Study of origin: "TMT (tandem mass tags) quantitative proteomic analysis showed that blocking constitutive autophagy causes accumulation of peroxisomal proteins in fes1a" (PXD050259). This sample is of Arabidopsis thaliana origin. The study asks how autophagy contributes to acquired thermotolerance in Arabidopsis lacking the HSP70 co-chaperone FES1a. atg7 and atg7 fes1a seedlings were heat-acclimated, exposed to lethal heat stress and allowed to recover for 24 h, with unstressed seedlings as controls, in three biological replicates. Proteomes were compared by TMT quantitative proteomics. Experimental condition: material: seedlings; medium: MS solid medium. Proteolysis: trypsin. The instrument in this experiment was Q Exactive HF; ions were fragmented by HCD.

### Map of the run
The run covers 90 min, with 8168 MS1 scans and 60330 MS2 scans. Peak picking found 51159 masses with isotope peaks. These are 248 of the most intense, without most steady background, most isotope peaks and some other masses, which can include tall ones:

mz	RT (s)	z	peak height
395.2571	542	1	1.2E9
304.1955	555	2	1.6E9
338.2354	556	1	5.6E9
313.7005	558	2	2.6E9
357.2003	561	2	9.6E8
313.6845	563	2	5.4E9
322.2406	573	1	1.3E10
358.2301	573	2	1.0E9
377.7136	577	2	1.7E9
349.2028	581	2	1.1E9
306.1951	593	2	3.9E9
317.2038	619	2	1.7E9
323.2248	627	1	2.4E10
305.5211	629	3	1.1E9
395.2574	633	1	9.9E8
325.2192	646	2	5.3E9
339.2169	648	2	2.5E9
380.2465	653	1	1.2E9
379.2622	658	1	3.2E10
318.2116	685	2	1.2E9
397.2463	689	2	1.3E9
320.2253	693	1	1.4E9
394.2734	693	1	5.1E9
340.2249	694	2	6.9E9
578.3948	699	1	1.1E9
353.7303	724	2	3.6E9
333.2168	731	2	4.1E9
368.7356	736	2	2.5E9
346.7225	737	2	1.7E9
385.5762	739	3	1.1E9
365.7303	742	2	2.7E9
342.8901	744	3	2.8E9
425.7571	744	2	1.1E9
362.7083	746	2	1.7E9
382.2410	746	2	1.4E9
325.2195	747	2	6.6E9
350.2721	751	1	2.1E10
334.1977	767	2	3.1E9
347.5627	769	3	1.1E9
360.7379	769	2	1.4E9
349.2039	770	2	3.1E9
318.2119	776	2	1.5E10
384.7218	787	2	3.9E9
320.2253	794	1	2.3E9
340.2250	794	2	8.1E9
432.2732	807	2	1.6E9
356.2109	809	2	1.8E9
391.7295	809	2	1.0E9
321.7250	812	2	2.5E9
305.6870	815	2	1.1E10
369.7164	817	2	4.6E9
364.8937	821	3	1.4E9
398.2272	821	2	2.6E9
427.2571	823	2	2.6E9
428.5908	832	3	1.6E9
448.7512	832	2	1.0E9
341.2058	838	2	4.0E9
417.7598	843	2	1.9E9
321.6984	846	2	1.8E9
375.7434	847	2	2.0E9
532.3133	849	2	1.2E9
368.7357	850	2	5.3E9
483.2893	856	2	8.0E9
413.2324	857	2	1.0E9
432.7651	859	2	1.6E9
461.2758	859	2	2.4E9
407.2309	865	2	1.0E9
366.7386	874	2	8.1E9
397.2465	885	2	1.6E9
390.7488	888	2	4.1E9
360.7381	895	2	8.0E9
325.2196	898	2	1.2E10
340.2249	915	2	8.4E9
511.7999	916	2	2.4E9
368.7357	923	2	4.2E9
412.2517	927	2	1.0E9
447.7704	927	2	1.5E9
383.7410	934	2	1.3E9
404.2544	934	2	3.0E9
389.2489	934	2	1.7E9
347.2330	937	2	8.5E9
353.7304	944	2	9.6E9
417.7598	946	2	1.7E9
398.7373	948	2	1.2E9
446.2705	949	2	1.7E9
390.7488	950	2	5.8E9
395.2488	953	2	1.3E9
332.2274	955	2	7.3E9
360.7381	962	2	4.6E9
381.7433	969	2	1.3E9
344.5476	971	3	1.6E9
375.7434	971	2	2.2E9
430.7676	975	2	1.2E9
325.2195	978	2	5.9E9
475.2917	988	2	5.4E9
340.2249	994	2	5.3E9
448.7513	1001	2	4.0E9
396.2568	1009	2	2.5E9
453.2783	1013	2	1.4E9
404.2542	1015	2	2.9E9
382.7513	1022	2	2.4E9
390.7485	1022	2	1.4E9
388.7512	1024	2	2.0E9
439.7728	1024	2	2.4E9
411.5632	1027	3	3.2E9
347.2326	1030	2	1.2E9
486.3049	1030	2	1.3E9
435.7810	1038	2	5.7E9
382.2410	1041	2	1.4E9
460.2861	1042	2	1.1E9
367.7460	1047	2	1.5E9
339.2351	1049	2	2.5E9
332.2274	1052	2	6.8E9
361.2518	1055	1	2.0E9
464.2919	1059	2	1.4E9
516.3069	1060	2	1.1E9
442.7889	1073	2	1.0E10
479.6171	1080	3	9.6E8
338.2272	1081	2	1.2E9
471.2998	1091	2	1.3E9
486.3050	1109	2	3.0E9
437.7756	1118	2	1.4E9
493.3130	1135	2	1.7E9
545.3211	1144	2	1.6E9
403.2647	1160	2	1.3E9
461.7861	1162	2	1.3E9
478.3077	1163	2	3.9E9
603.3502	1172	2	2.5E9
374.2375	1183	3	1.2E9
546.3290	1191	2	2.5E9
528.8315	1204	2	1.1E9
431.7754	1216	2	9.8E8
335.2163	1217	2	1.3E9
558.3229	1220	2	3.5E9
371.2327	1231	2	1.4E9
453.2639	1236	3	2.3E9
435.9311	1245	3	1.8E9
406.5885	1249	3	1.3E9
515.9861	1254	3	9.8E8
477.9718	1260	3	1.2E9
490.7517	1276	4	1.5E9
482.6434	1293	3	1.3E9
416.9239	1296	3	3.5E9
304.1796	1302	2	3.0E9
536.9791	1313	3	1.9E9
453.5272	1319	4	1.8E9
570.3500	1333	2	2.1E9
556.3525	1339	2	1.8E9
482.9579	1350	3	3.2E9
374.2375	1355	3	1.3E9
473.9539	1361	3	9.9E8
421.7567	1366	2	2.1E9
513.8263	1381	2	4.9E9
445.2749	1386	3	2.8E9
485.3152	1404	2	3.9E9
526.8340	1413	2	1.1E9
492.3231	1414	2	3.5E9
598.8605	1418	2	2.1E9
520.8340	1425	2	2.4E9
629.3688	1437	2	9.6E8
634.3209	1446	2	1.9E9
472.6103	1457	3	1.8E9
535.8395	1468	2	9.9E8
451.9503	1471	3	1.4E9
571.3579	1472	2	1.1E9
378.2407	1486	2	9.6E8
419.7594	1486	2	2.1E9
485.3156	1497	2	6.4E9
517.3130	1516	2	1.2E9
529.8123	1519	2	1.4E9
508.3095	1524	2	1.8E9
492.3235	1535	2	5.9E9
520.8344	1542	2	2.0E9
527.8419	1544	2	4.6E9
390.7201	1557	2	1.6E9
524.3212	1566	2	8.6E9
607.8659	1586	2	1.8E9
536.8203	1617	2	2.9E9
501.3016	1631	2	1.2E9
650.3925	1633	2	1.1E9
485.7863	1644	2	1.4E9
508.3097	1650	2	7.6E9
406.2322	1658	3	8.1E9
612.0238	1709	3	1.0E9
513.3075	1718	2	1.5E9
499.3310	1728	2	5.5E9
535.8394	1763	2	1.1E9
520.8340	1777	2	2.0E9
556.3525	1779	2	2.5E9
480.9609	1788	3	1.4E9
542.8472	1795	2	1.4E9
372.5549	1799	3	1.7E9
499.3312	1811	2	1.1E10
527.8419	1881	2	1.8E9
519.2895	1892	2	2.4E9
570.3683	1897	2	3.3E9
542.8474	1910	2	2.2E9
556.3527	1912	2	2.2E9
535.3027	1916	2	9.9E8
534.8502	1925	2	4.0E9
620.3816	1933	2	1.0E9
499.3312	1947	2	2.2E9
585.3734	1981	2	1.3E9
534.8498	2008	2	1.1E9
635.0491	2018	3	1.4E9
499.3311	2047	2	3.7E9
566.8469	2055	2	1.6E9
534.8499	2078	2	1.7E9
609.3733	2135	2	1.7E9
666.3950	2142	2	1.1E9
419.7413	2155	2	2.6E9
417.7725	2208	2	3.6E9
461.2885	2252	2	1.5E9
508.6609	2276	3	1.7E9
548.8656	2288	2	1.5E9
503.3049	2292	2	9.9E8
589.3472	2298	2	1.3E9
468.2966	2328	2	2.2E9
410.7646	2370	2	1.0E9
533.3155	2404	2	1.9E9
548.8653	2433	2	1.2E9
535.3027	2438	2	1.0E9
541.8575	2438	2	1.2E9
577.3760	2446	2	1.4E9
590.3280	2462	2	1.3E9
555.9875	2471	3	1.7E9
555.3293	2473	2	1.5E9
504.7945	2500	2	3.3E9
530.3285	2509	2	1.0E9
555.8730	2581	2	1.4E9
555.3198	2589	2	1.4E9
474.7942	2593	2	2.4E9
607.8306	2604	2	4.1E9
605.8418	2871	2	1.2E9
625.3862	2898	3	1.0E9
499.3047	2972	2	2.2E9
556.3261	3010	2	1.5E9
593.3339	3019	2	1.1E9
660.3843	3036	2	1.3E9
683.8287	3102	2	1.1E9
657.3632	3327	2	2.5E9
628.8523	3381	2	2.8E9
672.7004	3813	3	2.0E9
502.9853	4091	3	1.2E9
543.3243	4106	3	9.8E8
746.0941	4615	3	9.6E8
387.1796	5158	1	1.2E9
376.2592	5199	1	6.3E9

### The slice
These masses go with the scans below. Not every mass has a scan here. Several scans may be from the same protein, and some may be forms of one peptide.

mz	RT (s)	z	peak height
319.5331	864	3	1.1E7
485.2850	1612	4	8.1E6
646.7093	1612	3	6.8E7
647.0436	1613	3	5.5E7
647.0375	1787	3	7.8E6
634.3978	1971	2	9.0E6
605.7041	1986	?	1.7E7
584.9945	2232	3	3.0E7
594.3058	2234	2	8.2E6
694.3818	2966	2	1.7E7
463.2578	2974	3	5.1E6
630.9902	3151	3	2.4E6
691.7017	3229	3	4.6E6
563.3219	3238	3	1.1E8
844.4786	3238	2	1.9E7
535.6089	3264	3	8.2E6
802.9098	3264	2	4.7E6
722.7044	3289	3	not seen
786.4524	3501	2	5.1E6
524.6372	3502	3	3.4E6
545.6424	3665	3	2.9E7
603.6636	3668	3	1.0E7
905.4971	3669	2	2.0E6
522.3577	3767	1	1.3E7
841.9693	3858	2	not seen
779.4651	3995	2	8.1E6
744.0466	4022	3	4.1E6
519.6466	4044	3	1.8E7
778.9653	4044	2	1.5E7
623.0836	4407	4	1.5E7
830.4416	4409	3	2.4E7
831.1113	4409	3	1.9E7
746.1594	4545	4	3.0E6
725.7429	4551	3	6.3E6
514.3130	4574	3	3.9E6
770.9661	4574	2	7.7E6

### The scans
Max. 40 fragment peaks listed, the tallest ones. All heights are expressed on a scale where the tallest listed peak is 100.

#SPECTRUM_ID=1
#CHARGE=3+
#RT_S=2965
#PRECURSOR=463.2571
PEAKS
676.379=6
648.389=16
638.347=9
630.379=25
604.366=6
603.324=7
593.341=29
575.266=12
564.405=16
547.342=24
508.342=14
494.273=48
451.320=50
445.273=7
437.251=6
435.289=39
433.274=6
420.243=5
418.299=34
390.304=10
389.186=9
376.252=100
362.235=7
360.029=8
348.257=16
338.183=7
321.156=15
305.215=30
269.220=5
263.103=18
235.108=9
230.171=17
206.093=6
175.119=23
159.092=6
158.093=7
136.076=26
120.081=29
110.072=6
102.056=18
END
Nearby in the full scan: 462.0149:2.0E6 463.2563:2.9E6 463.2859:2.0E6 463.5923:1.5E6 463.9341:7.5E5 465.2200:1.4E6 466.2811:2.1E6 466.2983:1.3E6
Proposed peptides:
- (tmtpro)-LETM(ox)VGVYR [secure]
Source protein: Small ribosomal subunit protein eS7x (RPS7C, Q8LD03) (or a close relative)
Matched peaks:
m/z 175.119: y1
m/z 338.183: y2
m/z 437.251: y3
m/z 494.273: y4
m/z 593.341: y5
m/z 418.299: b1
m/z 547.342: b2
m/z 648.389: b3
m/z 158.093: y1-NH3
m/z 321.156: y2-NH3
m/z 676.379: y6-CH4SO
m/z 630.379: b3-H2O
m/z 390.304: a1
m/z 102.056: immonium E
m/z 136.076: immonium Y
m/z 305.215: whole tag

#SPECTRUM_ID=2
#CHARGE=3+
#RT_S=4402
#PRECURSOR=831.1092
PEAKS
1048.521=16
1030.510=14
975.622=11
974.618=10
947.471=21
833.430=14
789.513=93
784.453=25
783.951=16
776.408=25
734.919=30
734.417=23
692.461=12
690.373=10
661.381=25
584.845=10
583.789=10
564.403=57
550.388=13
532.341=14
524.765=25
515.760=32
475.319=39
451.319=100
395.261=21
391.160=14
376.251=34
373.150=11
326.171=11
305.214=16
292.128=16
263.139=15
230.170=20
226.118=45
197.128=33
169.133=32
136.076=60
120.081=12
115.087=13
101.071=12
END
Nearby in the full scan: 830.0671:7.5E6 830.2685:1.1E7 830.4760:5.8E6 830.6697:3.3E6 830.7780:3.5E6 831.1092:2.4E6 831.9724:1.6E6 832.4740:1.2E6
Proposed peptides:
- (tmtpro)-AVGEDGNTYQFDVPQIK(tmtpro) at M+2 [favoured]
- (tmtpro)-AVGEDGNTYQ(deam)FDVPQIK(tmtpro) at M+1 [outside chance]
Source protein: Selenium-binding protein 2 (SBP2, Q93WN0)
Matched peaks, taking the likeliest candidate:
m/z 451.319: y1
m/z 564.403: y2
m/z 692.461: y3
m/z 789.513: y4
m/z 395.261: y4++
m/z 376.251: b1
m/z 475.319: b2
m/z 532.341: b3
m/z 661.381: b4
m/z 776.408: b5
m/z 833.430: b6
m/z 947.471: b7
m/z 1048.521: b8
m/z 1030.510: b8-H2O
m/z 169.133: int(VP-CO)
m/z 197.128: int(VP)
m/z 226.118: int(PQ)
m/z 292.128: int(YQ)
m/z 391.160: int(QFD)
m/z 101.071: immonium Q
m/z 120.081: immonium F
m/z 136.076: immonium Y
m/z 305.214: whole tag

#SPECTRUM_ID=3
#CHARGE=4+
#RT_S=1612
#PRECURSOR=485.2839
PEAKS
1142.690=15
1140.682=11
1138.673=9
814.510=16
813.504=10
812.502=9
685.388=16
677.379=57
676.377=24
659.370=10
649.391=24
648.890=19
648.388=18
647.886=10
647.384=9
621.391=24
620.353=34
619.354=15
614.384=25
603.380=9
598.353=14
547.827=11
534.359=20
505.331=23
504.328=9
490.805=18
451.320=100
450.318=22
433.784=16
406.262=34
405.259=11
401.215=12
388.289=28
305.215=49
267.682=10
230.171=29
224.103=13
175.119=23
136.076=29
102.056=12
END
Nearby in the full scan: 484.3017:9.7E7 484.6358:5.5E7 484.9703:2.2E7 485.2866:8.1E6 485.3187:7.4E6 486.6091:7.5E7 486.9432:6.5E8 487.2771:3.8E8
Proposed peptides:
- (tmtpro)-EK(tmtpro)NNTEYK(tmtpro) [probable]
Source protein: Small ribosomal subunit protein eS7x (RPS7C, Q8LD03)
Matched peaks:
m/z 451.320: y1
m/z 614.384: y2
m/z 433.784: b2++
m/z 490.805: b3++
m/z 547.827: b4++
m/z 598.353: b5++
m/z 406.262: a1
m/z 102.056: immonium E
m/z 136.076: immonium Y
m/z 305.215: whole tag

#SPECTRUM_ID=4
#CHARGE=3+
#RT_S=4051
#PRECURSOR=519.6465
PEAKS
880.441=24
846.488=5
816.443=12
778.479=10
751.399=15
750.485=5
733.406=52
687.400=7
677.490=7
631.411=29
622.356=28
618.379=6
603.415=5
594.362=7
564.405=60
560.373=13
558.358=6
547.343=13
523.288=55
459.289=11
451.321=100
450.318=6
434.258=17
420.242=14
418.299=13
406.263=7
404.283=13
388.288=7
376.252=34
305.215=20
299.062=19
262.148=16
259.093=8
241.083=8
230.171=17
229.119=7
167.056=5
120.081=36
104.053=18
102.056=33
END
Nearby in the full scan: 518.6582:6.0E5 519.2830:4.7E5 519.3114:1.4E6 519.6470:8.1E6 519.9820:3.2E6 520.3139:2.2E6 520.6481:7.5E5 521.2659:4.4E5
Proposed peptides:
- (tmtpro)-AM(ox)VEELLK(tmtpro) [secure]
Source protein: Trifunctional UDP-glucose 4,6-dehydratase/UDP-4-keto-6-deoxy-D-glucose 3,5-epimerase/UDP-4-keto-L-rhamnose-reductase RHM1 (RHM1, Q9SYM5) (or a close relative)
Matched peaks:
m/z 451.321: y1
m/z 564.405: y2
m/z 677.490: y3
m/z 376.252: b1
m/z 523.288: b2
m/z 622.356: b3
m/z 751.399: b4
m/z 880.441: b5
m/z 459.289: y5-H2O++
m/z 558.358: b3-CH4SO
m/z 687.400: b4-CH4SO
m/z 816.443: b5-CH4SO
m/z 594.362: a3
m/z 229.119: int(VE)
m/z 241.083: int(EE-H2O)
m/z 259.093: int(EE)
m/z 102.056: immonium E
m/z 104.053: immonium M
m/z 305.215: whole tag

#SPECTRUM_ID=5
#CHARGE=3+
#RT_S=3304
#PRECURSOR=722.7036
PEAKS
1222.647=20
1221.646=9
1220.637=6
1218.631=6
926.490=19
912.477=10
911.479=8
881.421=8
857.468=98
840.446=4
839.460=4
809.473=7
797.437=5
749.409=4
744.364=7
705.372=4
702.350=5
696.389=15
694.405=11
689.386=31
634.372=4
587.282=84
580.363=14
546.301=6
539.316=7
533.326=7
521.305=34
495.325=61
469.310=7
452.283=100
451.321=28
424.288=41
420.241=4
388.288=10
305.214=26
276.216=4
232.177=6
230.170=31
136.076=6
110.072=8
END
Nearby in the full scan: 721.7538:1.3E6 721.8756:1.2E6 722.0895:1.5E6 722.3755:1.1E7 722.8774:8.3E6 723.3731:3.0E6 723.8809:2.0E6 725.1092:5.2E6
Proposed peptides:
- (tmtpro)-DLYINQAVHM(ox)DISGNR [probable]
Source protein: Small ribosomal subunit protein eS7x (RPS7C, Q8LD03)
Matched peaks:
m/z 546.301: y5
m/z 420.241: b1
m/z 533.326: b2
m/z 696.389: b3
m/z 809.473: b4
m/z 744.364: y7-CH4SO
m/z 881.421: y8-CH4SO
m/z 110.072: immonium H
m/z 136.076: immonium Y
m/z 305.214: whole tag

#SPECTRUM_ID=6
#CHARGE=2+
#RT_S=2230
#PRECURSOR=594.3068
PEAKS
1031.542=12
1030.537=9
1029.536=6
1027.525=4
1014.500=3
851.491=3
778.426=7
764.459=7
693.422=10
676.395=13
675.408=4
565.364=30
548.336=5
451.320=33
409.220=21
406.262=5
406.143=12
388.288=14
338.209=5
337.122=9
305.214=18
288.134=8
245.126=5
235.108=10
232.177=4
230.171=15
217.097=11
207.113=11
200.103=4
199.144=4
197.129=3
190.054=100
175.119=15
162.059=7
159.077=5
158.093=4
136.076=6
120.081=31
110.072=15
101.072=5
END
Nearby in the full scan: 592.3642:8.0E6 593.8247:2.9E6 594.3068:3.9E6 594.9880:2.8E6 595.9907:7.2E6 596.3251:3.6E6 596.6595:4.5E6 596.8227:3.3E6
Proposed peptides:
- (ac)-M(ox)FSAQNK(tmtpro) [secure]
Source protein: Small ribosomal subunit protein eS7x (RPS7C, Q8LD03)
Matched peaks:
m/z 451.320: y1
m/z 565.364: y2
m/z 693.422: y3
m/z 764.459: y4
m/z 851.491: y5
m/z 190.054: b1
m/z 337.122: b2
m/z 548.336: y2-NH3
m/z 675.408: y3-H2O
m/z 676.395: y3-NH3
m/z 406.143: b3-H2O
m/z 162.059: a1
m/z 159.077: int(SA)
m/z 200.103: int(AQ)
m/z 207.113: int(FS-CO)
m/z 217.097: int(FS-H2O)
m/z 235.108: int(FS)
m/z 101.072: immonium Q
m/z 120.081: immonium F
m/z 305.214: whole tag

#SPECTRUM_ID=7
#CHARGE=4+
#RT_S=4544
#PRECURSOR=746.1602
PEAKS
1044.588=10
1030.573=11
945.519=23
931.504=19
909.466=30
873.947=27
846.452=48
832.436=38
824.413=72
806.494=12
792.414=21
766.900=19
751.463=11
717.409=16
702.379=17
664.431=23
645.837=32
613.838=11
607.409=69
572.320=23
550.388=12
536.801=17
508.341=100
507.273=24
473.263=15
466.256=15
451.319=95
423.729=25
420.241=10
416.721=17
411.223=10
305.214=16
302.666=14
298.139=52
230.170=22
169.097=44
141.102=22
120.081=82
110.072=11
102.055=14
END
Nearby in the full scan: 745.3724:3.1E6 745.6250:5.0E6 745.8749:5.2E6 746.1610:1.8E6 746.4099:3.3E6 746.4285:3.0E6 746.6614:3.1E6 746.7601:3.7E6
Proposed peptides:
- (tmtpro)-TLTSVHEAM(ox)LEDVAFPAEIVGK(tmtpro) [secure]
Source protein: Small ribosomal subunit protein eS7x (RPS7C, Q8LD03)
Matched peaks:
m/z 451.319: y1
m/z 508.341: y2
m/z 607.409: y3
m/z 806.494: b5
m/z 536.801: b7++
m/z 572.320: b8++
m/z 645.837: b9++
m/z 702.379: b10++
m/z 766.900: b11++
m/z 824.413: b12++
m/z 873.947: b13++
m/z 909.466: b14++
m/z 141.102: int(PA-CO)
m/z 169.097: int(PA)
m/z 298.139: int(PAE)
m/z 411.223: int(PAEI)
m/z 102.055: immonium E
m/z 110.072: immonium H
m/z 120.081: immonium F
m/z 305.214: whole tag
Likely interfering peptide: (tmtpro)-DSPLEVVVLNDSGGVK(tmtpro), 3+, precursor 746.09. Ions: b2 507.273, y2 550.388, y4 664.431, b4 717.409, y5 751.463, b5 846.452, b6 945.519, b7 1044.588

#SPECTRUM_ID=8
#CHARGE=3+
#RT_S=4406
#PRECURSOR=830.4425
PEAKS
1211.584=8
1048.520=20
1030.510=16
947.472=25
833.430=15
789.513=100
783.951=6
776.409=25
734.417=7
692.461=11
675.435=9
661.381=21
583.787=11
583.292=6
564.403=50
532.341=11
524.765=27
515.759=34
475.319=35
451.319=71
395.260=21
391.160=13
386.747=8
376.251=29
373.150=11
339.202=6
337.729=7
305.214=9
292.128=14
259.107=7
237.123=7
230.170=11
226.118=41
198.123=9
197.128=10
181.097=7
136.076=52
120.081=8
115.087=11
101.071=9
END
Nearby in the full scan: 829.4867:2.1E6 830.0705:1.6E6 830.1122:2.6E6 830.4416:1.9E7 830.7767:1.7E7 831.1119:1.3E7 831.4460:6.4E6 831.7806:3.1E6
Proposed peptides:
- (tmtpro)-AVGEDGNTYQFDVPQIK(tmtpro) [secure]
Source protein: Selenium-binding protein 2 (SBP2, Q93WN0)
Matched peaks:
m/z 451.319: y1
m/z 564.403: y2
m/z 692.461: y3
m/z 789.513: y4
m/z 395.260: y4++
m/z 376.251: b1
m/z 475.319: b2
m/z 532.341: b3
m/z 661.381: b4
m/z 776.409: b5
m/z 833.430: b6
m/z 947.472: b7
m/z 1048.520: b8
m/z 1211.584: b9
m/z 675.435: y3-NH3
m/z 386.747: y4-NH3++
m/z 1030.510: b8-H2O
m/z 197.128: int(VP)
m/z 198.123: int(PQ-CO)
m/z 226.118: int(PQ)
m/z 292.128: int(YQ)
m/z 339.202: int(PQI)
m/z 391.160: int(QFD)
m/z 101.071: immonium Q
m/z 120.081: immonium F
m/z 136.076: immonium Y
m/z 305.214: whole tag

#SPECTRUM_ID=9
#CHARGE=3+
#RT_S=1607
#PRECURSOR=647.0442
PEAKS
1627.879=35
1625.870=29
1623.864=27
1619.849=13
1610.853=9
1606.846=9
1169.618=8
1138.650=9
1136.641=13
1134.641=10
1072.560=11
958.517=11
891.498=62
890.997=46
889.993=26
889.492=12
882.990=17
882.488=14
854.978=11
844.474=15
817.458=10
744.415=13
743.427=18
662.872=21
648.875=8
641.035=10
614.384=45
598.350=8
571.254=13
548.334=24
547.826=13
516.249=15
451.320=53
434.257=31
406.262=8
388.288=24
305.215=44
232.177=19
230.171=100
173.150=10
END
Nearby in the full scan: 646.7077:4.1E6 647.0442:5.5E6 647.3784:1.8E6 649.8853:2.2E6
Proposed peptides:
- (tmtpro)-EK(tmtpro)NNTEYK(tmtpro) at M+1 [secure]
Source protein: Small ribosomal subunit protein eS7x (RPS7C, Q8LD03)
Matched peaks:
m/z 451.320: y1
m/z 614.384: y2
m/z 743.427: y3
m/z 844.474: y4
m/z 958.517: y5
m/z 1072.560: y6
m/z 434.257: b1
m/z 547.826: b4++
m/z 598.350: b5++
m/z 662.872: b6++
m/z 406.262: a1
m/z 641.035: parent-NH3+++
m/z 305.215: whole tag

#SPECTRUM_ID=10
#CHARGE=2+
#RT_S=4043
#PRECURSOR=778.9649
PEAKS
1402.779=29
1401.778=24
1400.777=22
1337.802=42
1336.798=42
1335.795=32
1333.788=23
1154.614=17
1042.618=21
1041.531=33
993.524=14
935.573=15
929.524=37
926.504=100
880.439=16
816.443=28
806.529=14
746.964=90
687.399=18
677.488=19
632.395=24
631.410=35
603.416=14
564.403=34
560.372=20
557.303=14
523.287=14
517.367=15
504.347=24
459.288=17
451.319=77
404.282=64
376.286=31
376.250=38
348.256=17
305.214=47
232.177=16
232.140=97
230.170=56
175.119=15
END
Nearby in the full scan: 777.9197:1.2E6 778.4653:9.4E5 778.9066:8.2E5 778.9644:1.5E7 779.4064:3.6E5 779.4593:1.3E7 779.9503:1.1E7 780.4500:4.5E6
The same neutral mass as scan 4, at another charge and at about the same time. Shared peaks include scan 4's b1, b2, b5, y1, y2 and y3.
Proposed peptides:
- (tmtpro)-AM(ox)VEELLK(tmtpro) [secure]
Source protein: Trifunctional UDP-glucose 4,6-dehydratase/UDP-4-keto-6-deoxy-D-glucose 3,5-epimerase/UDP-4-keto-L-rhamnose-reductase RHM1 (RHM1, Q9SYM5) (or a close relative)
Matched peaks:
m/z 451.319: y1
m/z 564.403: y2
m/z 677.488: y3
m/z 806.529: y4
m/z 935.573: y5
m/z 376.250: b1
m/z 523.287: b2
m/z 880.439: b5
m/z 993.524: b6
m/z 459.288: y5-H2O++
m/z 687.399: b4-CH4SO
m/z 816.443: b5-CH4SO
m/z 929.524: b6-CH4SO
m/z 348.256: a1
m/z 746.964: parent-CH4SO++
m/z 305.214: whole tag

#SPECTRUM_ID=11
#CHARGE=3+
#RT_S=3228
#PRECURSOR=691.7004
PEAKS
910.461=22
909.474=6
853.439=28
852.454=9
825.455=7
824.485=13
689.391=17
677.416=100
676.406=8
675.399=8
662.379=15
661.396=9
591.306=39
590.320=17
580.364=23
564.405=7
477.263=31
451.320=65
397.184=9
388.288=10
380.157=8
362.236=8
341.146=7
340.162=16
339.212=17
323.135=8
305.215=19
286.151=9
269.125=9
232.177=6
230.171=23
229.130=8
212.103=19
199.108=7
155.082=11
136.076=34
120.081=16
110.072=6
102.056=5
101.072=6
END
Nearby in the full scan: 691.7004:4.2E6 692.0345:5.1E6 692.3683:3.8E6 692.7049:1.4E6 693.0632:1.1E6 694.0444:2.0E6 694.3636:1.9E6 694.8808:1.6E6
Proposed peptides:
- (tmtpro)-GN(deam)NVYGPNQFPEK(tmtpro) [favoured]
- (tmtpro)-GNNVYGPN(deam)QFPEK(tmtpro) [outside chance]
Source protein: Trifunctional UDP-glucose 4,6-dehydratase/UDP-4-keto-6-deoxy-D-glucose 3,5-epimerase/UDP-4-keto-L-rhamnose-reductase RHM1 (RHM1, Q9SYM5) (or a close relative), if the peptide is right
Matched peaks, taking the likeliest candidate:
m/z 451.320: y1
m/z 580.364: y2
m/z 677.416: y3
m/z 339.212: y3++
m/z 824.485: y4
m/z 362.236: b1
m/z 477.263: b2
m/z 591.306: b3
m/z 853.439: b5
m/z 910.461: b6
m/z 155.082: int(GP)
m/z 212.103: int(PN)
m/z 269.125: int(GPN)
m/z 340.162: int(PNQ)
m/z 397.184: int(GPNQ)
m/z 101.072: immonium Q
m/z 102.056: immonium E
m/z 120.081: immonium F
m/z 136.076: immonium Y
m/z 305.215: whole tag

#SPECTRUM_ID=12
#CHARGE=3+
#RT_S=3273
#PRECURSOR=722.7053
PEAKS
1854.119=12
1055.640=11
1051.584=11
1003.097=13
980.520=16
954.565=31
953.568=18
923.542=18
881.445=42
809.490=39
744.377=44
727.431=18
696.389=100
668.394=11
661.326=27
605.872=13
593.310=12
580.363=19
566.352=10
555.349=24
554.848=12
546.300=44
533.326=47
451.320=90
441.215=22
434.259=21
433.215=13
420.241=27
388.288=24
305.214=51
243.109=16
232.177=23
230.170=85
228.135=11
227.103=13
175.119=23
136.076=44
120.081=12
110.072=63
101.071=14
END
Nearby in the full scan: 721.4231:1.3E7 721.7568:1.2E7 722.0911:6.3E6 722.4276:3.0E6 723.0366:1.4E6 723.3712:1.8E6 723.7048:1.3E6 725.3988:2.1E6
Same precursor as scan 5. Recurring here: that scan's b1, b2, b3 and y5.
Proposed peptides:
- (tmtpro)-DLYINQAVHM(ox)DISGNR [secure]
Source protein: Small ribosomal subunit protein eS7x (RPS7C, Q8LD03)
Matched peaks:
m/z 175.119: y1
m/z 433.215: y4
m/z 546.300: y5
m/z 661.326: y6
m/z 420.241: b1
m/z 533.326: b2
m/z 696.389: b3
m/z 1051.584: b6
m/z 668.394: a3
m/z 101.071: immonium Q
m/z 110.072: immonium H
m/z 136.076: immonium Y
m/z 305.214: whole tag

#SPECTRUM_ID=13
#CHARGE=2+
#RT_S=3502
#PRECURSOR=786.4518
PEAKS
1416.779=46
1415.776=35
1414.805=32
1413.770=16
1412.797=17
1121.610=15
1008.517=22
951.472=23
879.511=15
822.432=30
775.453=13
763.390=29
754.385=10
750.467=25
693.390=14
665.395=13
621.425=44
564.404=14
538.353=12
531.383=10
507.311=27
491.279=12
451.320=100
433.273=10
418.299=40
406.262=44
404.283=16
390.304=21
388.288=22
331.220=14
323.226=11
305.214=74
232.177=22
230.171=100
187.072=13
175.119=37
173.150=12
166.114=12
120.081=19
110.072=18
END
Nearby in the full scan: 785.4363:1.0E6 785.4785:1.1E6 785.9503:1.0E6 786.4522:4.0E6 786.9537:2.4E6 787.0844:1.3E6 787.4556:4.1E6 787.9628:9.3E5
Proposed peptides:
- (tmtpro)-TTWEEGLK(tmtpro) [secure]
Source protein: Trifunctional UDP-glucose 4,6-dehydratase/UDP-4-keto-6-deoxy-D-glucose 3,5-epimerase/UDP-4-keto-L-rhamnose-reductase RHM1 (RHM1, Q9SYM5)
Matched peaks:
m/z 451.320: y1
m/z 564.404: y2
m/z 621.425: y3
m/z 750.467: y4
m/z 879.511: y5
m/z 406.262: b1
m/z 507.311: b2
m/z 693.390: b3
m/z 822.432: b4
m/z 951.472: b5
m/z 665.395: a3
m/z 305.214: whole tag

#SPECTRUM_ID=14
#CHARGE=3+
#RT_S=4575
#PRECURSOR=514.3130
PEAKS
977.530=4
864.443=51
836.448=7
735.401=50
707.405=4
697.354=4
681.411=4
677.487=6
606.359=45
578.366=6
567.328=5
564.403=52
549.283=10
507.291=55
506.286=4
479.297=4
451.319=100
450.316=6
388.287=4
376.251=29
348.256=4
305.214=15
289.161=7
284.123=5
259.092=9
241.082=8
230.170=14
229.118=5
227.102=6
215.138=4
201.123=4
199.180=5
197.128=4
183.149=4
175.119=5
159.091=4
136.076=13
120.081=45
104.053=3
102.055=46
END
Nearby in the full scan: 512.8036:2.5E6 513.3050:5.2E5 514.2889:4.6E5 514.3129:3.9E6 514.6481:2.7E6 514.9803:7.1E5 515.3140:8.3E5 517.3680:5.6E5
Relative to scan 10, the neutral mass is about 16.00 Da lighter. The peaks in common include scan 10's b1, y1, y2 and y3. Shifted by that mass: scan 10's b2 to 507.291, b5 to 864.443, b6 to 977.530.
Proposed peptides:
- (tmtpro)-AMVEELLK(tmtpro) [secure]
Source protein: Trifunctional UDP-glucose 4,6-dehydratase/UDP-4-keto-6-deoxy-D-glucose 3,5-epimerase/UDP-4-keto-L-rhamnose-reductase RHM1 (RHM1, Q9SYM5) (or a close relative)
Matched peaks:
m/z 451.319: y1
m/z 564.403: y2
m/z 677.487: y3
m/z 376.251: b1
m/z 507.291: b2
m/z 606.359: b3
m/z 735.401: b4
m/z 864.443: b5
m/z 977.530: b6
m/z 348.256: a1
m/z 479.297: a2
m/z 578.366: a3
m/z 707.405: a4
m/z 836.448: a5
m/z 201.123: int(VE-CO)
m/z 229.118: int(VE)
m/z 241.082: int(EE-H2O)
m/z 259.092: int(EE)
m/z 102.055: immonium E
m/z 104.053: immonium M
m/z 305.214: whole tag

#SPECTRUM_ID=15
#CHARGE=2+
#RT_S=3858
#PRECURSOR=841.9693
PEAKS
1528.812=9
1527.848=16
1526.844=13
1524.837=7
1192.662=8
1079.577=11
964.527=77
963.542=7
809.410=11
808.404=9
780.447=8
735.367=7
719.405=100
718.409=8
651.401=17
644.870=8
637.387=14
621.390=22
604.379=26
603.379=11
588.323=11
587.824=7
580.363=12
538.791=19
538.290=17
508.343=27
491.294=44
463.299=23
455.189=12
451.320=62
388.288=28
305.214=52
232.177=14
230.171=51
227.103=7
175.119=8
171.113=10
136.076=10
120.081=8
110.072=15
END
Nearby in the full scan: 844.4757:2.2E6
Proposed peptides:
- (tmtpro)-WLDPSEAEK(tmtpro) [secure]
Source protein: Signal peptidase complex subunit 1 (At2g22425, Q944J0)
Matched peaks:
m/z 451.320: y1
m/z 580.363: y2
m/z 651.401: y3
m/z 780.447: y4
m/z 964.527: y6
m/z 491.294: b1
m/z 604.379: b2
m/z 719.405: b3
m/z 587.824: y8-H2O++
m/z 463.299: a1
m/z 305.214: whole tag

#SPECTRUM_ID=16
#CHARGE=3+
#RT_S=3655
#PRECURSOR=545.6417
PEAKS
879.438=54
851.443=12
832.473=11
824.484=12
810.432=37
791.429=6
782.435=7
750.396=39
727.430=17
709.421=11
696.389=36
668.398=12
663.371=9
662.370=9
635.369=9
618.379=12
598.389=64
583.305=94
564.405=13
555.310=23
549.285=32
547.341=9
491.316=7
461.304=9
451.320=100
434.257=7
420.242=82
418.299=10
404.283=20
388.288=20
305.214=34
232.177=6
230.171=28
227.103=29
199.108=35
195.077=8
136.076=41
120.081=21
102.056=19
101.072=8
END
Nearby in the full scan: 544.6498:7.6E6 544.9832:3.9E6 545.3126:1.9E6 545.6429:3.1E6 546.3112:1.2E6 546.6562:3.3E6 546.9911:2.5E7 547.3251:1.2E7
Proposed peptides:
- (tmtpro)-DYINPEFK(tmtpro) at M+1 [secure]
Source protein: Trifunctional UDP-glucose 4,6-dehydratase/UDP-4-keto-6-deoxy-D-glucose 3,5-epimerase/UDP-4-keto-L-rhamnose-reductase RHM1 (RHM1, Q9SYM5)
Matched peaks:
m/z 451.320: y1
m/z 598.389: y2
m/z 727.430: y3
m/z 824.484: y4
m/z 420.242: b1
m/z 583.305: b2
m/z 696.389: b3
m/z 810.432: b4
m/z 709.421: y3-H2O
m/z 555.310: a2
m/z 668.398: a3
m/z 782.435: a4
m/z 199.108: int(PE-CO)
m/z 227.103: int(PE)
m/z 102.056: immonium E
m/z 120.081: immonium F
m/z 136.076: immonium Y
m/z 305.214: whole tag

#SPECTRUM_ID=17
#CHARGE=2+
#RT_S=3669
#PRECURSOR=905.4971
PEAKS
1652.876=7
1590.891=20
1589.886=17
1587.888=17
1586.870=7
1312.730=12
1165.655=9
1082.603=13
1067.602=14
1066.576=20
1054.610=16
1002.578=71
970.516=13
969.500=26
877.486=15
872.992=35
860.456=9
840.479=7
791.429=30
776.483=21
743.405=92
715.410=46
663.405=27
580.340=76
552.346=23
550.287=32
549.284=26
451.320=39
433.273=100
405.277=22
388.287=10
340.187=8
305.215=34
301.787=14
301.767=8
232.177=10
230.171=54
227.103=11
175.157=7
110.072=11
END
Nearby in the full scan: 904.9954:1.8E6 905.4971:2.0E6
Proposed peptides:
- (tmtpro)-QFYPEIM(ox)EK(tmtpro) at M+1 [secure]
Source protein: Selenium-binding protein 2 (SBP2, Q93WN0) (or a close relative)
Matched peaks:
m/z 451.320: y1
m/z 840.479: y4
m/z 1066.576: y6
m/z 433.273: b1
m/z 580.340: b2
m/z 743.405: b3
m/z 969.500: b5
m/z 776.483: y4-CH4SO
m/z 1002.578: y6-CH4SO
m/z 405.277: a1
m/z 552.346: a2
m/z 715.410: a3
m/z 872.992: parent-CH4SO++
m/z 227.103: int(PE)
m/z 340.187: int(PEI)
m/z 305.215: whole tag

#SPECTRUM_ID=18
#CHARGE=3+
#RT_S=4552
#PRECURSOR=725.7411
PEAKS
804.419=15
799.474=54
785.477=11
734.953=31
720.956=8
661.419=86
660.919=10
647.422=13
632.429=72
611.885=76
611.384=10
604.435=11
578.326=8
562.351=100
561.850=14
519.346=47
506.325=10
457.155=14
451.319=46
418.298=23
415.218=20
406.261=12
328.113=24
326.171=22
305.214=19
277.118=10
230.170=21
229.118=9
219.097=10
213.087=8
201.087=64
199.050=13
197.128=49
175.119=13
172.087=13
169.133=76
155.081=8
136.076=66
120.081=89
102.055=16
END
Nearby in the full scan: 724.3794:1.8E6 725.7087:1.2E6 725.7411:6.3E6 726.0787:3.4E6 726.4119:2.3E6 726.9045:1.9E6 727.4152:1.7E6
Proposed peptides:
- (tmtpro)-LTGK(tmtpro)DVVFEYPVEA [probable]
Source protein: Small ribosomal subunit protein eS7x (RPS7C, Q8LD03)
Matched peaks:
m/z 219.097: y2
m/z 415.218: y4
m/z 418.298: b1
m/z 519.346: b2
m/z 562.351: b5++
m/z 611.885: b6++
m/z 661.419: b7++
m/z 734.953: b8++
m/z 799.474: b9++
m/z 201.087: y2-H2O
m/z 169.133: int(PV-CO)
m/z 197.128: int(PV)
m/z 229.118: int(VE)
m/z 277.118: int(FE)
m/z 326.171: int(PVE)
m/z 102.055: immonium E
m/z 120.081: immonium F
m/z 136.076: immonium Y
m/z 305.214: whole tag

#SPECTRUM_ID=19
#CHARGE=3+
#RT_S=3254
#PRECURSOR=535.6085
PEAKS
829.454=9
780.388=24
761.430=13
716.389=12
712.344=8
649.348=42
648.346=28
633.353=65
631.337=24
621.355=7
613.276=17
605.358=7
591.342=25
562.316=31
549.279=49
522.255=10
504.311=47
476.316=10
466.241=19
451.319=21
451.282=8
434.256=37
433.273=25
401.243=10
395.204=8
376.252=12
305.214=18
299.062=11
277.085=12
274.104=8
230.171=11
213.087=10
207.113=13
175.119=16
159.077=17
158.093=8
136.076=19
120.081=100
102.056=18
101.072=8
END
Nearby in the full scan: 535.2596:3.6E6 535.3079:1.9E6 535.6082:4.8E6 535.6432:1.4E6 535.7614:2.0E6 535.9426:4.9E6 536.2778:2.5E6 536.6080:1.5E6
Proposed peptides:
- (tmtpro)-AGAEM(ox)LVM(ox)AYGR [secure]
Source protein: Trifunctional UDP-glucose 4,6-dehydratase/UDP-4-keto-6-deoxy-D-glucose 3,5-epimerase/UDP-4-keto-L-rhamnose-reductase RHM1 (RHM1, Q9SYM5) (or a close relative)
Matched peaks:
m/z 175.119: y1
m/z 395.204: y3
m/z 466.241: y4
m/z 613.276: y5
m/z 712.344: y6
m/z 376.252: b1
m/z 433.273: b2
m/z 504.311: b3
m/z 633.353: b4
m/z 780.388: b5
m/z 158.093: y1-NH3
m/z 549.279: y5-CH4SO
m/z 648.346: y6-CH4SO
m/z 761.430: y7-CH4SO
m/z 716.389: b5-CH4SO
m/z 476.316: a3
m/z 605.358: a4
m/z 102.056: immonium E
m/z 136.076: immonium Y
m/z 305.214: whole tag

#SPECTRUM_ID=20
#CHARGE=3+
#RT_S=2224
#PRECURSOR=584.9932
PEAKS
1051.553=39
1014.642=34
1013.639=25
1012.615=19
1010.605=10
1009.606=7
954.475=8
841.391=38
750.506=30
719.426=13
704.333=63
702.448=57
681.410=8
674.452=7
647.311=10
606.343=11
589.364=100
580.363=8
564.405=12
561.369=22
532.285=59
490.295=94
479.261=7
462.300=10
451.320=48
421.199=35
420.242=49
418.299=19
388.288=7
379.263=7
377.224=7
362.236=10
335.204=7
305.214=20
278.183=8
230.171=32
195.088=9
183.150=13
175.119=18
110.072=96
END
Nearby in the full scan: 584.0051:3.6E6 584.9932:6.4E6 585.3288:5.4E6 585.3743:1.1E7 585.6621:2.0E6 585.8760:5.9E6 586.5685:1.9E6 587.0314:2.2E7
Proposed peptides:
- (tmtpro)-GQVLPIHGDGSNVR [secure]
Source protein: Trifunctional UDP-glucose 4,6-dehydratase/UDP-4-keto-6-deoxy-D-glucose 3,5-epimerase/UDP-4-keto-L-rhamnose-reductase RHM1 (RHM1, Q9SYM5)
Matched peaks:
m/z 175.119: y1
m/z 532.285: y5
m/z 647.311: y6
m/z 704.333: y7
m/z 841.391: y8
m/z 421.199: y8++
m/z 954.475: y9
m/z 362.236: b1
m/z 490.295: b2
m/z 589.364: b3
m/z 702.448: b4
m/z 462.300: a2
m/z 561.369: a3
m/z 674.452: a4
m/z 195.088: int(HG)
m/z 110.072: immonium H
m/z 305.214: whole tag

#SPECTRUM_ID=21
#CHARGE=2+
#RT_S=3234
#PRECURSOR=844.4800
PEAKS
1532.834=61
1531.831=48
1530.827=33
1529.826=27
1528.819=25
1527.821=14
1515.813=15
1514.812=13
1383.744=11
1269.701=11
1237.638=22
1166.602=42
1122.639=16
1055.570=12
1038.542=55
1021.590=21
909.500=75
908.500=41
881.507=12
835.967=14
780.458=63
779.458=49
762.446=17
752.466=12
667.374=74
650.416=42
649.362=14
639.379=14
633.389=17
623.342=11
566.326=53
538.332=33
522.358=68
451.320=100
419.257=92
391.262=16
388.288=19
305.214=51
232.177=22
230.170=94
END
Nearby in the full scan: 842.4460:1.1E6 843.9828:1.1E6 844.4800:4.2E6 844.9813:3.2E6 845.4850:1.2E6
Proposed peptides:
- (tmtpro)-NFTLEEQAK(tmtpro) [secure]
Source protein: Trifunctional UDP-glucose 4,6-dehydratase/UDP-4-keto-6-deoxy-D-glucose 3,5-epimerase/UDP-4-keto-L-rhamnose-reductase RHM1 (RHM1, Q9SYM5) (or a close relative)
Matched peaks:
m/z 451.320: y1
m/z 522.358: y2
m/z 650.416: y3
m/z 779.458: y4
m/z 908.500: y5
m/z 1021.590: y6
m/z 1122.639: y7
m/z 1269.701: y8
m/z 419.257: b1
m/z 566.326: b2
m/z 667.374: b3
m/z 780.458: b4
m/z 909.500: b5
m/z 1038.542: b6
m/z 1166.602: b7
m/z 1237.638: b8
m/z 633.389: y3-NH3
m/z 649.362: b3-H2O
m/z 762.446: b4-H2O
m/z 391.262: a1
m/z 538.332: a2
m/z 639.379: a3
m/z 752.466: a4
m/z 881.507: a5
m/z 835.967: parent-NH3++
m/z 305.214: whole tag

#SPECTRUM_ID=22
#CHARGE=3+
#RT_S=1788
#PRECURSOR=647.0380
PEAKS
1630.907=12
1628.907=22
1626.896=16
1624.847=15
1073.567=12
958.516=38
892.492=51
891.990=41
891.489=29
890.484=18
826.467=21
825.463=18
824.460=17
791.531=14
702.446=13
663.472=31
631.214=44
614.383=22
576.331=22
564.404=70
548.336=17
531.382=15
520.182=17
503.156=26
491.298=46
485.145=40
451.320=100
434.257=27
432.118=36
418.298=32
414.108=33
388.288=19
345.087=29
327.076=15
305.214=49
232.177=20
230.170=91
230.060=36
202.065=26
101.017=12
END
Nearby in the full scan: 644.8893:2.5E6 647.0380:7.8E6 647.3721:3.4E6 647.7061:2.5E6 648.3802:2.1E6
Against scan 3, the neutral mass is about 0.99 Da heavier. Recurring here: scan 3's y1 and y2. Shifted by that mass, divided by the ion's charge: scan 3's b3++ to 491.298.
Proposed peptides:
- (tmtpro)-EK(tmtpro)N(deam)NTEYK(tmtpro) [probable]
Source protein: Small ribosomal subunit protein eS7x (RPS7C, Q8LD03)
Matched peaks:
m/z 451.320: y1
m/z 614.383: y2
m/z 958.516: y5
m/z 434.257: b1
m/z 491.298: b3++
m/z 826.467: y4-H2O
m/z 305.214: whole tag

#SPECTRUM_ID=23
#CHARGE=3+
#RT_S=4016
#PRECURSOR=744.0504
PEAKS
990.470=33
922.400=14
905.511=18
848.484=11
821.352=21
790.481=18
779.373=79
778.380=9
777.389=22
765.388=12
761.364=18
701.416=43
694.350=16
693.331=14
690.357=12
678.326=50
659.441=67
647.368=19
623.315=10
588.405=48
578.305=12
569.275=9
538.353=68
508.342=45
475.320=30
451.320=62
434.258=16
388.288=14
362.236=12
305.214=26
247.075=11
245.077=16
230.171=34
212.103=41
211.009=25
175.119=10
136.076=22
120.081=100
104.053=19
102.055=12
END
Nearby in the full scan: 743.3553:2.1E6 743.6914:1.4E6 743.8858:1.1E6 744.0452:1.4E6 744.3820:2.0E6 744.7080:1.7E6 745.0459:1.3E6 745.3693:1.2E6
Proposed peptides:
- (tmtpro)-EEDTPNFTGSFYSK(tmtpro) [probable]
Source protein: Trifunctional UDP-glucose 4,6-dehydratase/UDP-4-keto-6-deoxy-D-glucose 3,5-epimerase/UDP-4-keto-L-rhamnose-reductase RHM1 (RHM1, Q9SYM5) (or a close relative)
Matched peaks:
m/z 451.320: y1
m/z 538.353: y2
m/z 701.416: y3
m/z 848.484: y4
m/z 434.258: b1
m/z 678.326: b3
m/z 779.373: b4
m/z 990.470: b6
m/z 761.364: b4-H2O
m/z 212.103: int(PN)
m/z 245.077: int(ED)
m/z 102.055: immonium E
m/z 120.081: immonium F
m/z 136.076: immonium Y
m/z 305.214: whole tag

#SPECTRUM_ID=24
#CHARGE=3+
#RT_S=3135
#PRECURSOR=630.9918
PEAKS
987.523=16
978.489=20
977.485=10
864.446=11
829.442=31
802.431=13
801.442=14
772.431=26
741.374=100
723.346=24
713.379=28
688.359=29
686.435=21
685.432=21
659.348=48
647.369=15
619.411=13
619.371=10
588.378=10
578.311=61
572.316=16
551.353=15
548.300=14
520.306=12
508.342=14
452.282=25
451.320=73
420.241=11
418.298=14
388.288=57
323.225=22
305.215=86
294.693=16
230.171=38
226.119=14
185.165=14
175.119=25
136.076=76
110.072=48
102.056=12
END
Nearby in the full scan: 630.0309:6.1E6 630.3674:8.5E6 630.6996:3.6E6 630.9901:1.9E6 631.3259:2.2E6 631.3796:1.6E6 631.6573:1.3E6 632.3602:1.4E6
Proposed peptides:
- (tmtpro)-DTGYVGSALSSNM(ox)IR [probable]
Source protein: Selenium-binding protein 2 (SBP2, Q93WN0)
Matched peaks:
m/z 175.119: y1
m/z 723.346: y6
m/z 420.241: b1
m/z 578.311: b3
m/z 741.374: b4
m/z 572.316: y5-CH4SO
m/z 659.348: y6-CH4SO
m/z 772.431: y7-CH4SO
m/z 987.523: y10-CH4SO
m/z 713.379: a4
m/z 136.076: immonium Y
m/z 305.215: whole tag

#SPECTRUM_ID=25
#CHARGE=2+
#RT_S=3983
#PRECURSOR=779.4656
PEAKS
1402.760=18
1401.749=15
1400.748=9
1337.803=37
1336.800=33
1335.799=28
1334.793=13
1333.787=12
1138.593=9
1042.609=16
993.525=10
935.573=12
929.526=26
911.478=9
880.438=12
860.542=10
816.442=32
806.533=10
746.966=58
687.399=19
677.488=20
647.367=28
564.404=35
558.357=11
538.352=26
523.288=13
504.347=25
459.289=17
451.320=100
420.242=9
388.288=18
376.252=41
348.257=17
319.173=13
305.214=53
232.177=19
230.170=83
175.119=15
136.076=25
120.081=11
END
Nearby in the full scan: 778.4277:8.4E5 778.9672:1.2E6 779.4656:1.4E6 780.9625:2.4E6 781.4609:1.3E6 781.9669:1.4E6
Proposed peptides:
- (tmtpro)-AM(ox)VEELLK(tmtpro) at M+1 [secure]
Source protein: Trifunctional UDP-glucose 4,6-dehydratase/UDP-4-keto-6-deoxy-D-glucose 3,5-epimerase/UDP-4-keto-L-rhamnose-reductase RHM1 (RHM1, Q9SYM5) (or a close relative)
Matched peaks:
m/z 451.320: y1
m/z 564.404: y2
m/z 677.488: y3
m/z 806.533: y4
m/z 935.573: y5
m/z 376.252: b1
m/z 523.288: b2
m/z 880.438: b5
m/z 993.525: b6
m/z 459.289: y5-H2O++
m/z 558.357: b3-CH4SO
m/z 687.399: b4-CH4SO
m/z 816.442: b5-CH4SO
m/z 929.526: b6-CH4SO
m/z 1042.609: b7-CH4SO
m/z 348.257: a1
m/z 746.966: parent-CH4SO++
m/z 305.214: whole tag

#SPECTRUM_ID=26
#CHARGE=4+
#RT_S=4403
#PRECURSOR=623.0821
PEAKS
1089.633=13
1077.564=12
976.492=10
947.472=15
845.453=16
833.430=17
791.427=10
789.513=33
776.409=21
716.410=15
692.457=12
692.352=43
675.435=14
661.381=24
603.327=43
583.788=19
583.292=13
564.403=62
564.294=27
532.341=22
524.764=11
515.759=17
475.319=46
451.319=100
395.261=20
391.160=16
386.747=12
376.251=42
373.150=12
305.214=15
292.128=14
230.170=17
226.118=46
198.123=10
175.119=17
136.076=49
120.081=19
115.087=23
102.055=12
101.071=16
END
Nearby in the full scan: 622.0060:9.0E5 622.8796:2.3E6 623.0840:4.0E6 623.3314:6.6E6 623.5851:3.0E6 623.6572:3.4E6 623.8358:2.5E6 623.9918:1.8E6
The same neutral mass as scan 8, in a different charge state and at about the same time. Recurring here: that scan's b5, b6, b7, y1, y2, y3, y4 and y4++.
Proposed peptides:
- (tmtpro)-AVGEDGNTYQFDVPQIK(tmtpro) [secure]
Source protein: Selenium-binding protein 2 (SBP2, Q93WN0)
Matched peaks:
m/z 451.319: y1
m/z 564.403: y2
m/z 692.457: y3
m/z 789.513: y4
m/z 395.261: y4++
m/z 376.251: b1
m/z 475.319: b2
m/z 532.341: b3
m/z 661.381: b4
m/z 776.409: b5
m/z 833.430: b6
m/z 947.472: b7
m/z 675.435: y3-NH3
m/z 386.747: y4-NH3++
m/z 198.123: int(PQ-CO)
m/z 226.118: int(PQ)
m/z 292.128: int(YQ)
m/z 391.160: int(QFD)
m/z 101.071: immonium Q
m/z 102.055: immonium E
m/z 120.081: immonium F
m/z 136.076: immonium Y
m/z 305.214: whole tag

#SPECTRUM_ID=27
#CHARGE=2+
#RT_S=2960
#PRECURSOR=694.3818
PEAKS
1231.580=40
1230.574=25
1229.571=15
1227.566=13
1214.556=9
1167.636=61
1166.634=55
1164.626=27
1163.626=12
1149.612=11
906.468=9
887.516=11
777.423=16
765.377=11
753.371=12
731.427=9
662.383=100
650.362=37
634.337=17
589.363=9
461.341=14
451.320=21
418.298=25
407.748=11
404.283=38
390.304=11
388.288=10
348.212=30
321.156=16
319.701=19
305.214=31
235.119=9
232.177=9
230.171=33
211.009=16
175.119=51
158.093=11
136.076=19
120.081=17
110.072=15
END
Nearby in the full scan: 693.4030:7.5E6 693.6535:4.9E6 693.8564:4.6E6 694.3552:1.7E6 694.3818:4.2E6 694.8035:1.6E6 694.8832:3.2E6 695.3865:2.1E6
Proposed peptides:
- (tmtpro)-LETM(ox)VGVYR [probable]
Source protein: Small ribosomal subunit protein eS7x (RPS7C, Q8LD03) (or a close relative)
Matched peaks:
m/z 175.119: y1
m/z 418.298: b1
m/z 158.093: y1-NH3
m/z 321.156: y2-NH3
m/z 906.468: y8-CH4SO
m/z 731.427: b4-CH4SO
m/z 777.423: b4-H2O
m/z 887.516: b6-CH4SO
m/z 390.304: a1
m/z 662.383: parent-CH4SO++
m/z 136.076: immonium Y
m/z 305.214: whole tag

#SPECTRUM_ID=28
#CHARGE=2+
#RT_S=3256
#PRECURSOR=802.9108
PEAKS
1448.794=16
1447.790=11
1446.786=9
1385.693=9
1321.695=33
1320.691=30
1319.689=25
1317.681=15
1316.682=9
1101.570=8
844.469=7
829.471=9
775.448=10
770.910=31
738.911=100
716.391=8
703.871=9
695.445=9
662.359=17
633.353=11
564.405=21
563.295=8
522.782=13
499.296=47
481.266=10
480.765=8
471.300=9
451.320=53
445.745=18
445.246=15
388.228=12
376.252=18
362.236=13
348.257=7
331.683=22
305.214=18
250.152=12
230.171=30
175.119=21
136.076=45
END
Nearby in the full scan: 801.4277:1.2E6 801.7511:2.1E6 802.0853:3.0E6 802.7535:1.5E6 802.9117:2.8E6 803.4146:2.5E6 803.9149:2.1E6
The same neutral mass as scan 19, at another charge and at about the same time. The peaks in common include scan 19's b1, b4 and y1.
Proposed peptides:
- (tmtpro)-AGAEM(ox)LVM(ox)AYGR [probable]
Source protein: Trifunctional UDP-glucose 4,6-dehydratase/UDP-4-keto-6-deoxy-D-glucose 3,5-epimerase/UDP-4-keto-L-rhamnose-reductase RHM1 (RHM1, Q9SYM5) (or a close relative)
Matched peaks:
m/z 175.119: y1
m/z 376.252: b1
m/z 633.353: b4
m/z 716.391: b5-CH4SO
m/z 829.471: b6-CH4SO
m/z 348.257: a1
m/z 770.910: parent-CH4SO++
m/z 136.076: immonium Y
m/z 305.214: whole tag

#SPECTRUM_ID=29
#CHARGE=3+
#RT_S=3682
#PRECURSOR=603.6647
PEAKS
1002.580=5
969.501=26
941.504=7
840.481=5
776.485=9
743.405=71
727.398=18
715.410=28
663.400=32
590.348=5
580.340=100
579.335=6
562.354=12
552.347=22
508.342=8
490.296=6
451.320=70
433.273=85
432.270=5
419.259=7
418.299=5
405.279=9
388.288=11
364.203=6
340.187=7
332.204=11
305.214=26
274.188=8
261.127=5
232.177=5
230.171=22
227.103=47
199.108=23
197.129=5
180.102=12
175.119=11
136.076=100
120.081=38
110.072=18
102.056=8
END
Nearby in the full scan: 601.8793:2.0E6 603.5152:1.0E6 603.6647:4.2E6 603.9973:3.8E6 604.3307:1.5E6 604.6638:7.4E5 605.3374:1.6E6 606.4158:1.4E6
Proposed peptides:
- (tmtpro)-QFYPEIM(ox)EK(tmtpro) [secure]
Source protein: Selenium-binding protein 2 (SBP2, Q93WN0) (or a close relative)
Matched peaks:
m/z 451.320: y1
m/z 727.398: y3
m/z 364.203: y3++
m/z 840.481: y4
m/z 433.273: b1
m/z 580.340: b2
m/z 743.405: b3
m/z 969.501: b5
m/z 562.354: y2-H2O
m/z 663.400: y3-CH4SO
m/z 332.204: y3-CH4SO++
m/z 776.485: y4-CH4SO
m/z 1002.580: y6-CH4SO
m/z 405.279: a1
m/z 552.347: a2
m/z 715.410: a3
m/z 941.504: a5
m/z 199.108: int(PE-CO)
m/z 227.103: int(PE)
m/z 261.127: int(IM(ox))
m/z 340.187: int(PEI)
m/z 102.056: immonium E
m/z 120.081: immonium F
m/z 136.076: immonium Y
m/z 305.214: whole tag

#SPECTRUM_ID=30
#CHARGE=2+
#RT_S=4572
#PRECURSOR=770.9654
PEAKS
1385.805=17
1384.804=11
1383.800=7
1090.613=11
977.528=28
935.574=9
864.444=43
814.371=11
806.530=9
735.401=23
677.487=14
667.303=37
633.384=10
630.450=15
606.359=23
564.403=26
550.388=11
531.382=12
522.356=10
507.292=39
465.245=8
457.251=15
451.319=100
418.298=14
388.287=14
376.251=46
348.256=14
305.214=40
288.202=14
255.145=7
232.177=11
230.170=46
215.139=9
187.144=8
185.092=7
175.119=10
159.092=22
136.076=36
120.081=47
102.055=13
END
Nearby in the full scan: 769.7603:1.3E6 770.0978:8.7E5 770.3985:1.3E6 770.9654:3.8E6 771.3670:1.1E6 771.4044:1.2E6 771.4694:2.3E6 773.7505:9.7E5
The same neutral mass as scan 14, at another charge and at about the same time. The peaks in common include scan 14's b2, b3, b4, b5, b6, y1, y2 and y3.
Proposed peptides:
- (tmtpro)-AMVEELLK(tmtpro) [secure]
Source protein: Trifunctional UDP-glucose 4,6-dehydratase/UDP-4-keto-6-deoxy-D-glucose 3,5-epimerase/UDP-4-keto-L-rhamnose-reductase RHM1 (RHM1, Q9SYM5) (or a close relative)
Matched peaks:
m/z 451.319: y1
m/z 564.403: y2
m/z 677.487: y3
m/z 806.530: y4
m/z 935.574: y5
m/z 376.251: b1
m/z 507.292: b2
m/z 606.359: b3
m/z 735.401: b4
m/z 864.444: b5
m/z 977.528: b6
m/z 1090.613: b7
m/z 348.256: a1
m/z 102.055: immonium E
m/z 305.214: whole tag

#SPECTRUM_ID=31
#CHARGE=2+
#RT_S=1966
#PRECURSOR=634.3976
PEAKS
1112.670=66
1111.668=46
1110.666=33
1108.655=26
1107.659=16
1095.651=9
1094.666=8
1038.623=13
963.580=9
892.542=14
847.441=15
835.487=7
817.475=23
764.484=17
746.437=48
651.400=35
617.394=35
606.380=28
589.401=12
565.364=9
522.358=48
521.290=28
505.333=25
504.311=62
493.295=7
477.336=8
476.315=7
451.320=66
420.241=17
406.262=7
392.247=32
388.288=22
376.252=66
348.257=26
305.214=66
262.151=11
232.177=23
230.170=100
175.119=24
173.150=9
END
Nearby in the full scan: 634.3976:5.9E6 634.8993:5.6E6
Proposed peptides:
- (tmtpro)-AIAGEAK(tmtpro) [favoured]
Source protein: ATPase family AAA domain-containing protein FIGL1 (FIGL1, F4JEX5), if the peptide is right
Matched peaks:
m/z 451.320: y1
m/z 522.358: y2
m/z 651.400: y3
m/z 892.542: y6
m/z 376.252: b1
m/z 617.394: b4
m/z 746.437: b5
m/z 817.475: b6
m/z 505.333: y2-NH3
m/z 348.257: a1
m/z 589.401: a4
m/z 305.214: whole tag

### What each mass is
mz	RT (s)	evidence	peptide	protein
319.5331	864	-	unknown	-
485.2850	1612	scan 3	(tmtpro)-EK(tmtpro)NNTEYK(tmtpro)	RPS7C
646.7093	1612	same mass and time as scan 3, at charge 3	(tmtpro)-EK(tmtpro)NNTEYK(tmtpro)	RPS7C
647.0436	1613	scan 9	(tmtpro)-EK(tmtpro)NNTEYK(tmtpro) at M+1	RPS7C
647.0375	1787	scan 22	(tmtpro)-EK(tmtpro)N(deam)NTEYK(tmtpro)	RPS7C
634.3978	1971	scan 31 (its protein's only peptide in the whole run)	(tmtpro)-AIAGEAK(tmtpro) (uncertain)	FIGL1, if the peptide is right (rests on one peptide)
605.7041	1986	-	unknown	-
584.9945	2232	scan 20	(tmtpro)-GQVLPIHGDGSNVR	RHM1
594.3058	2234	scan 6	(ac)-M(ox)FSAQNK(tmtpro)	RPS7C
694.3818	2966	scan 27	(tmtpro)-LETM(ox)VGVYR	RPS7C (or a close relative)
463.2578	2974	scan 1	(tmtpro)-LETM(ox)VGVYR	RPS7C (or a close relative)
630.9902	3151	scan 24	(tmtpro)-DTGYVGSALSSNM(ox)IR	SBP2
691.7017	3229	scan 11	(tmtpro)-GN(deam)NVYGPNQFPEK(tmtpro) (uncertain)	RHM1 (or a close relative), if the peptide is right
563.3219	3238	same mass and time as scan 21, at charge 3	(tmtpro)-NFTLEEQAK(tmtpro)	RHM1 (or a close relative)
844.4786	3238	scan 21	(tmtpro)-NFTLEEQAK(tmtpro)	RHM1 (or a close relative)
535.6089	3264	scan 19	(tmtpro)-AGAEM(ox)LVM(ox)AYGR	RHM1 (or a close relative)
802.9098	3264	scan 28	(tmtpro)-AGAEM(ox)LVM(ox)AYGR	RHM1 (or a close relative)
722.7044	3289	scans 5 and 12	(tmtpro)-DLYINQAVHM(ox)DISGNR	RPS7C
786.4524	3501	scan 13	(tmtpro)-TTWEEGLK(tmtpro)	RHM1
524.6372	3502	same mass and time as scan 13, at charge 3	(tmtpro)-TTWEEGLK(tmtpro)	RHM1
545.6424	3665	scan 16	(tmtpro)-DYINPEFK(tmtpro) at M+1	RHM1
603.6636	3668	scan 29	(tmtpro)-QFYPEIM(ox)EK(tmtpro)	SBP2 (or a close relative)
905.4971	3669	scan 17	(tmtpro)-QFYPEIM(ox)EK(tmtpro) at M+1	SBP2 (or a close relative)
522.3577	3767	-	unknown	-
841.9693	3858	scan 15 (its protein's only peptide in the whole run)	(tmtpro)-WLDPSEAEK(tmtpro)	At2g22425 (rests on one peptide)
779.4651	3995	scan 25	(tmtpro)-AM(ox)VEELLK(tmtpro) at M+1	RHM1 (or a close relative)
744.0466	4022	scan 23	(tmtpro)-EEDTPNFTGSFYSK(tmtpro)	RHM1 (or a close relative)
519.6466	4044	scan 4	(tmtpro)-AM(ox)VEELLK(tmtpro)	RHM1 (or a close relative)
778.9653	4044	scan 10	(tmtpro)-AM(ox)VEELLK(tmtpro)	RHM1 (or a close relative)
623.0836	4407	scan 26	(tmtpro)-AVGEDGNTYQFDVPQIK(tmtpro)	SBP2
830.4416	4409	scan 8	(tmtpro)-AVGEDGNTYQFDVPQIK(tmtpro)	SBP2
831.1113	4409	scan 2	(tmtpro)-AVGEDGNTYQFDVPQIK(tmtpro) at M+2 (uncertain)	SBP2
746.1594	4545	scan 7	(tmtpro)-TLTSVHEAM(ox)LEDVAFPAEIVGK(tmtpro)	RPS7C
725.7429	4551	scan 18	(tmtpro)-LTGK(tmtpro)DVVFEYPVEA	RPS7C
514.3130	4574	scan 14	(tmtpro)-AMVEELLK(tmtpro)	RHM1 (or a close relative)
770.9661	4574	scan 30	(tmtpro)-AMVEELLK(tmtpro)	RHM1 (or a close relative)

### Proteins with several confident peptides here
- Scans 1, 3, 5, 6, 7, 9, 12, 18, 22 and 27: 6 peptides of Small ribosomal subunit protein eS7x (RPS7C, Q8LD03). These scans cover residues 1-7, 43-58, 118-139, 159-175 and 177-190 of its 190 residues. 1 of the peptides could also come from a close relative.
- Scans 2, 8, 17, 24, 26 and 29: 3 peptides of Selenium-binding protein 2 (SBP2, Q93WN0). These scans cover residues 277-291, 378-394 and 427-435 of its 487 residues. 1 of the peptides could also come from a close relative.
- Scans 4, 10, 13, 14, 16, 19, 20, 21, 23, 25, 28 and 30: 7 peptides of Trifunctional UDP-glucose 4,6-dehydratase/UDP-4-keto-6-deoxy-D-glucose 3,5-epimerase/UDP-4-keto-L-rhamnose-reductase RHM1 (RHM1, Q9SYM5). These scans cover residues 164-175, 210-223, 306-313, 505-518, 521-528, 610-617 and 620-628 of its 669 residues. 4 of the peptides could also come from a close relative. Scan 11 may belong here too.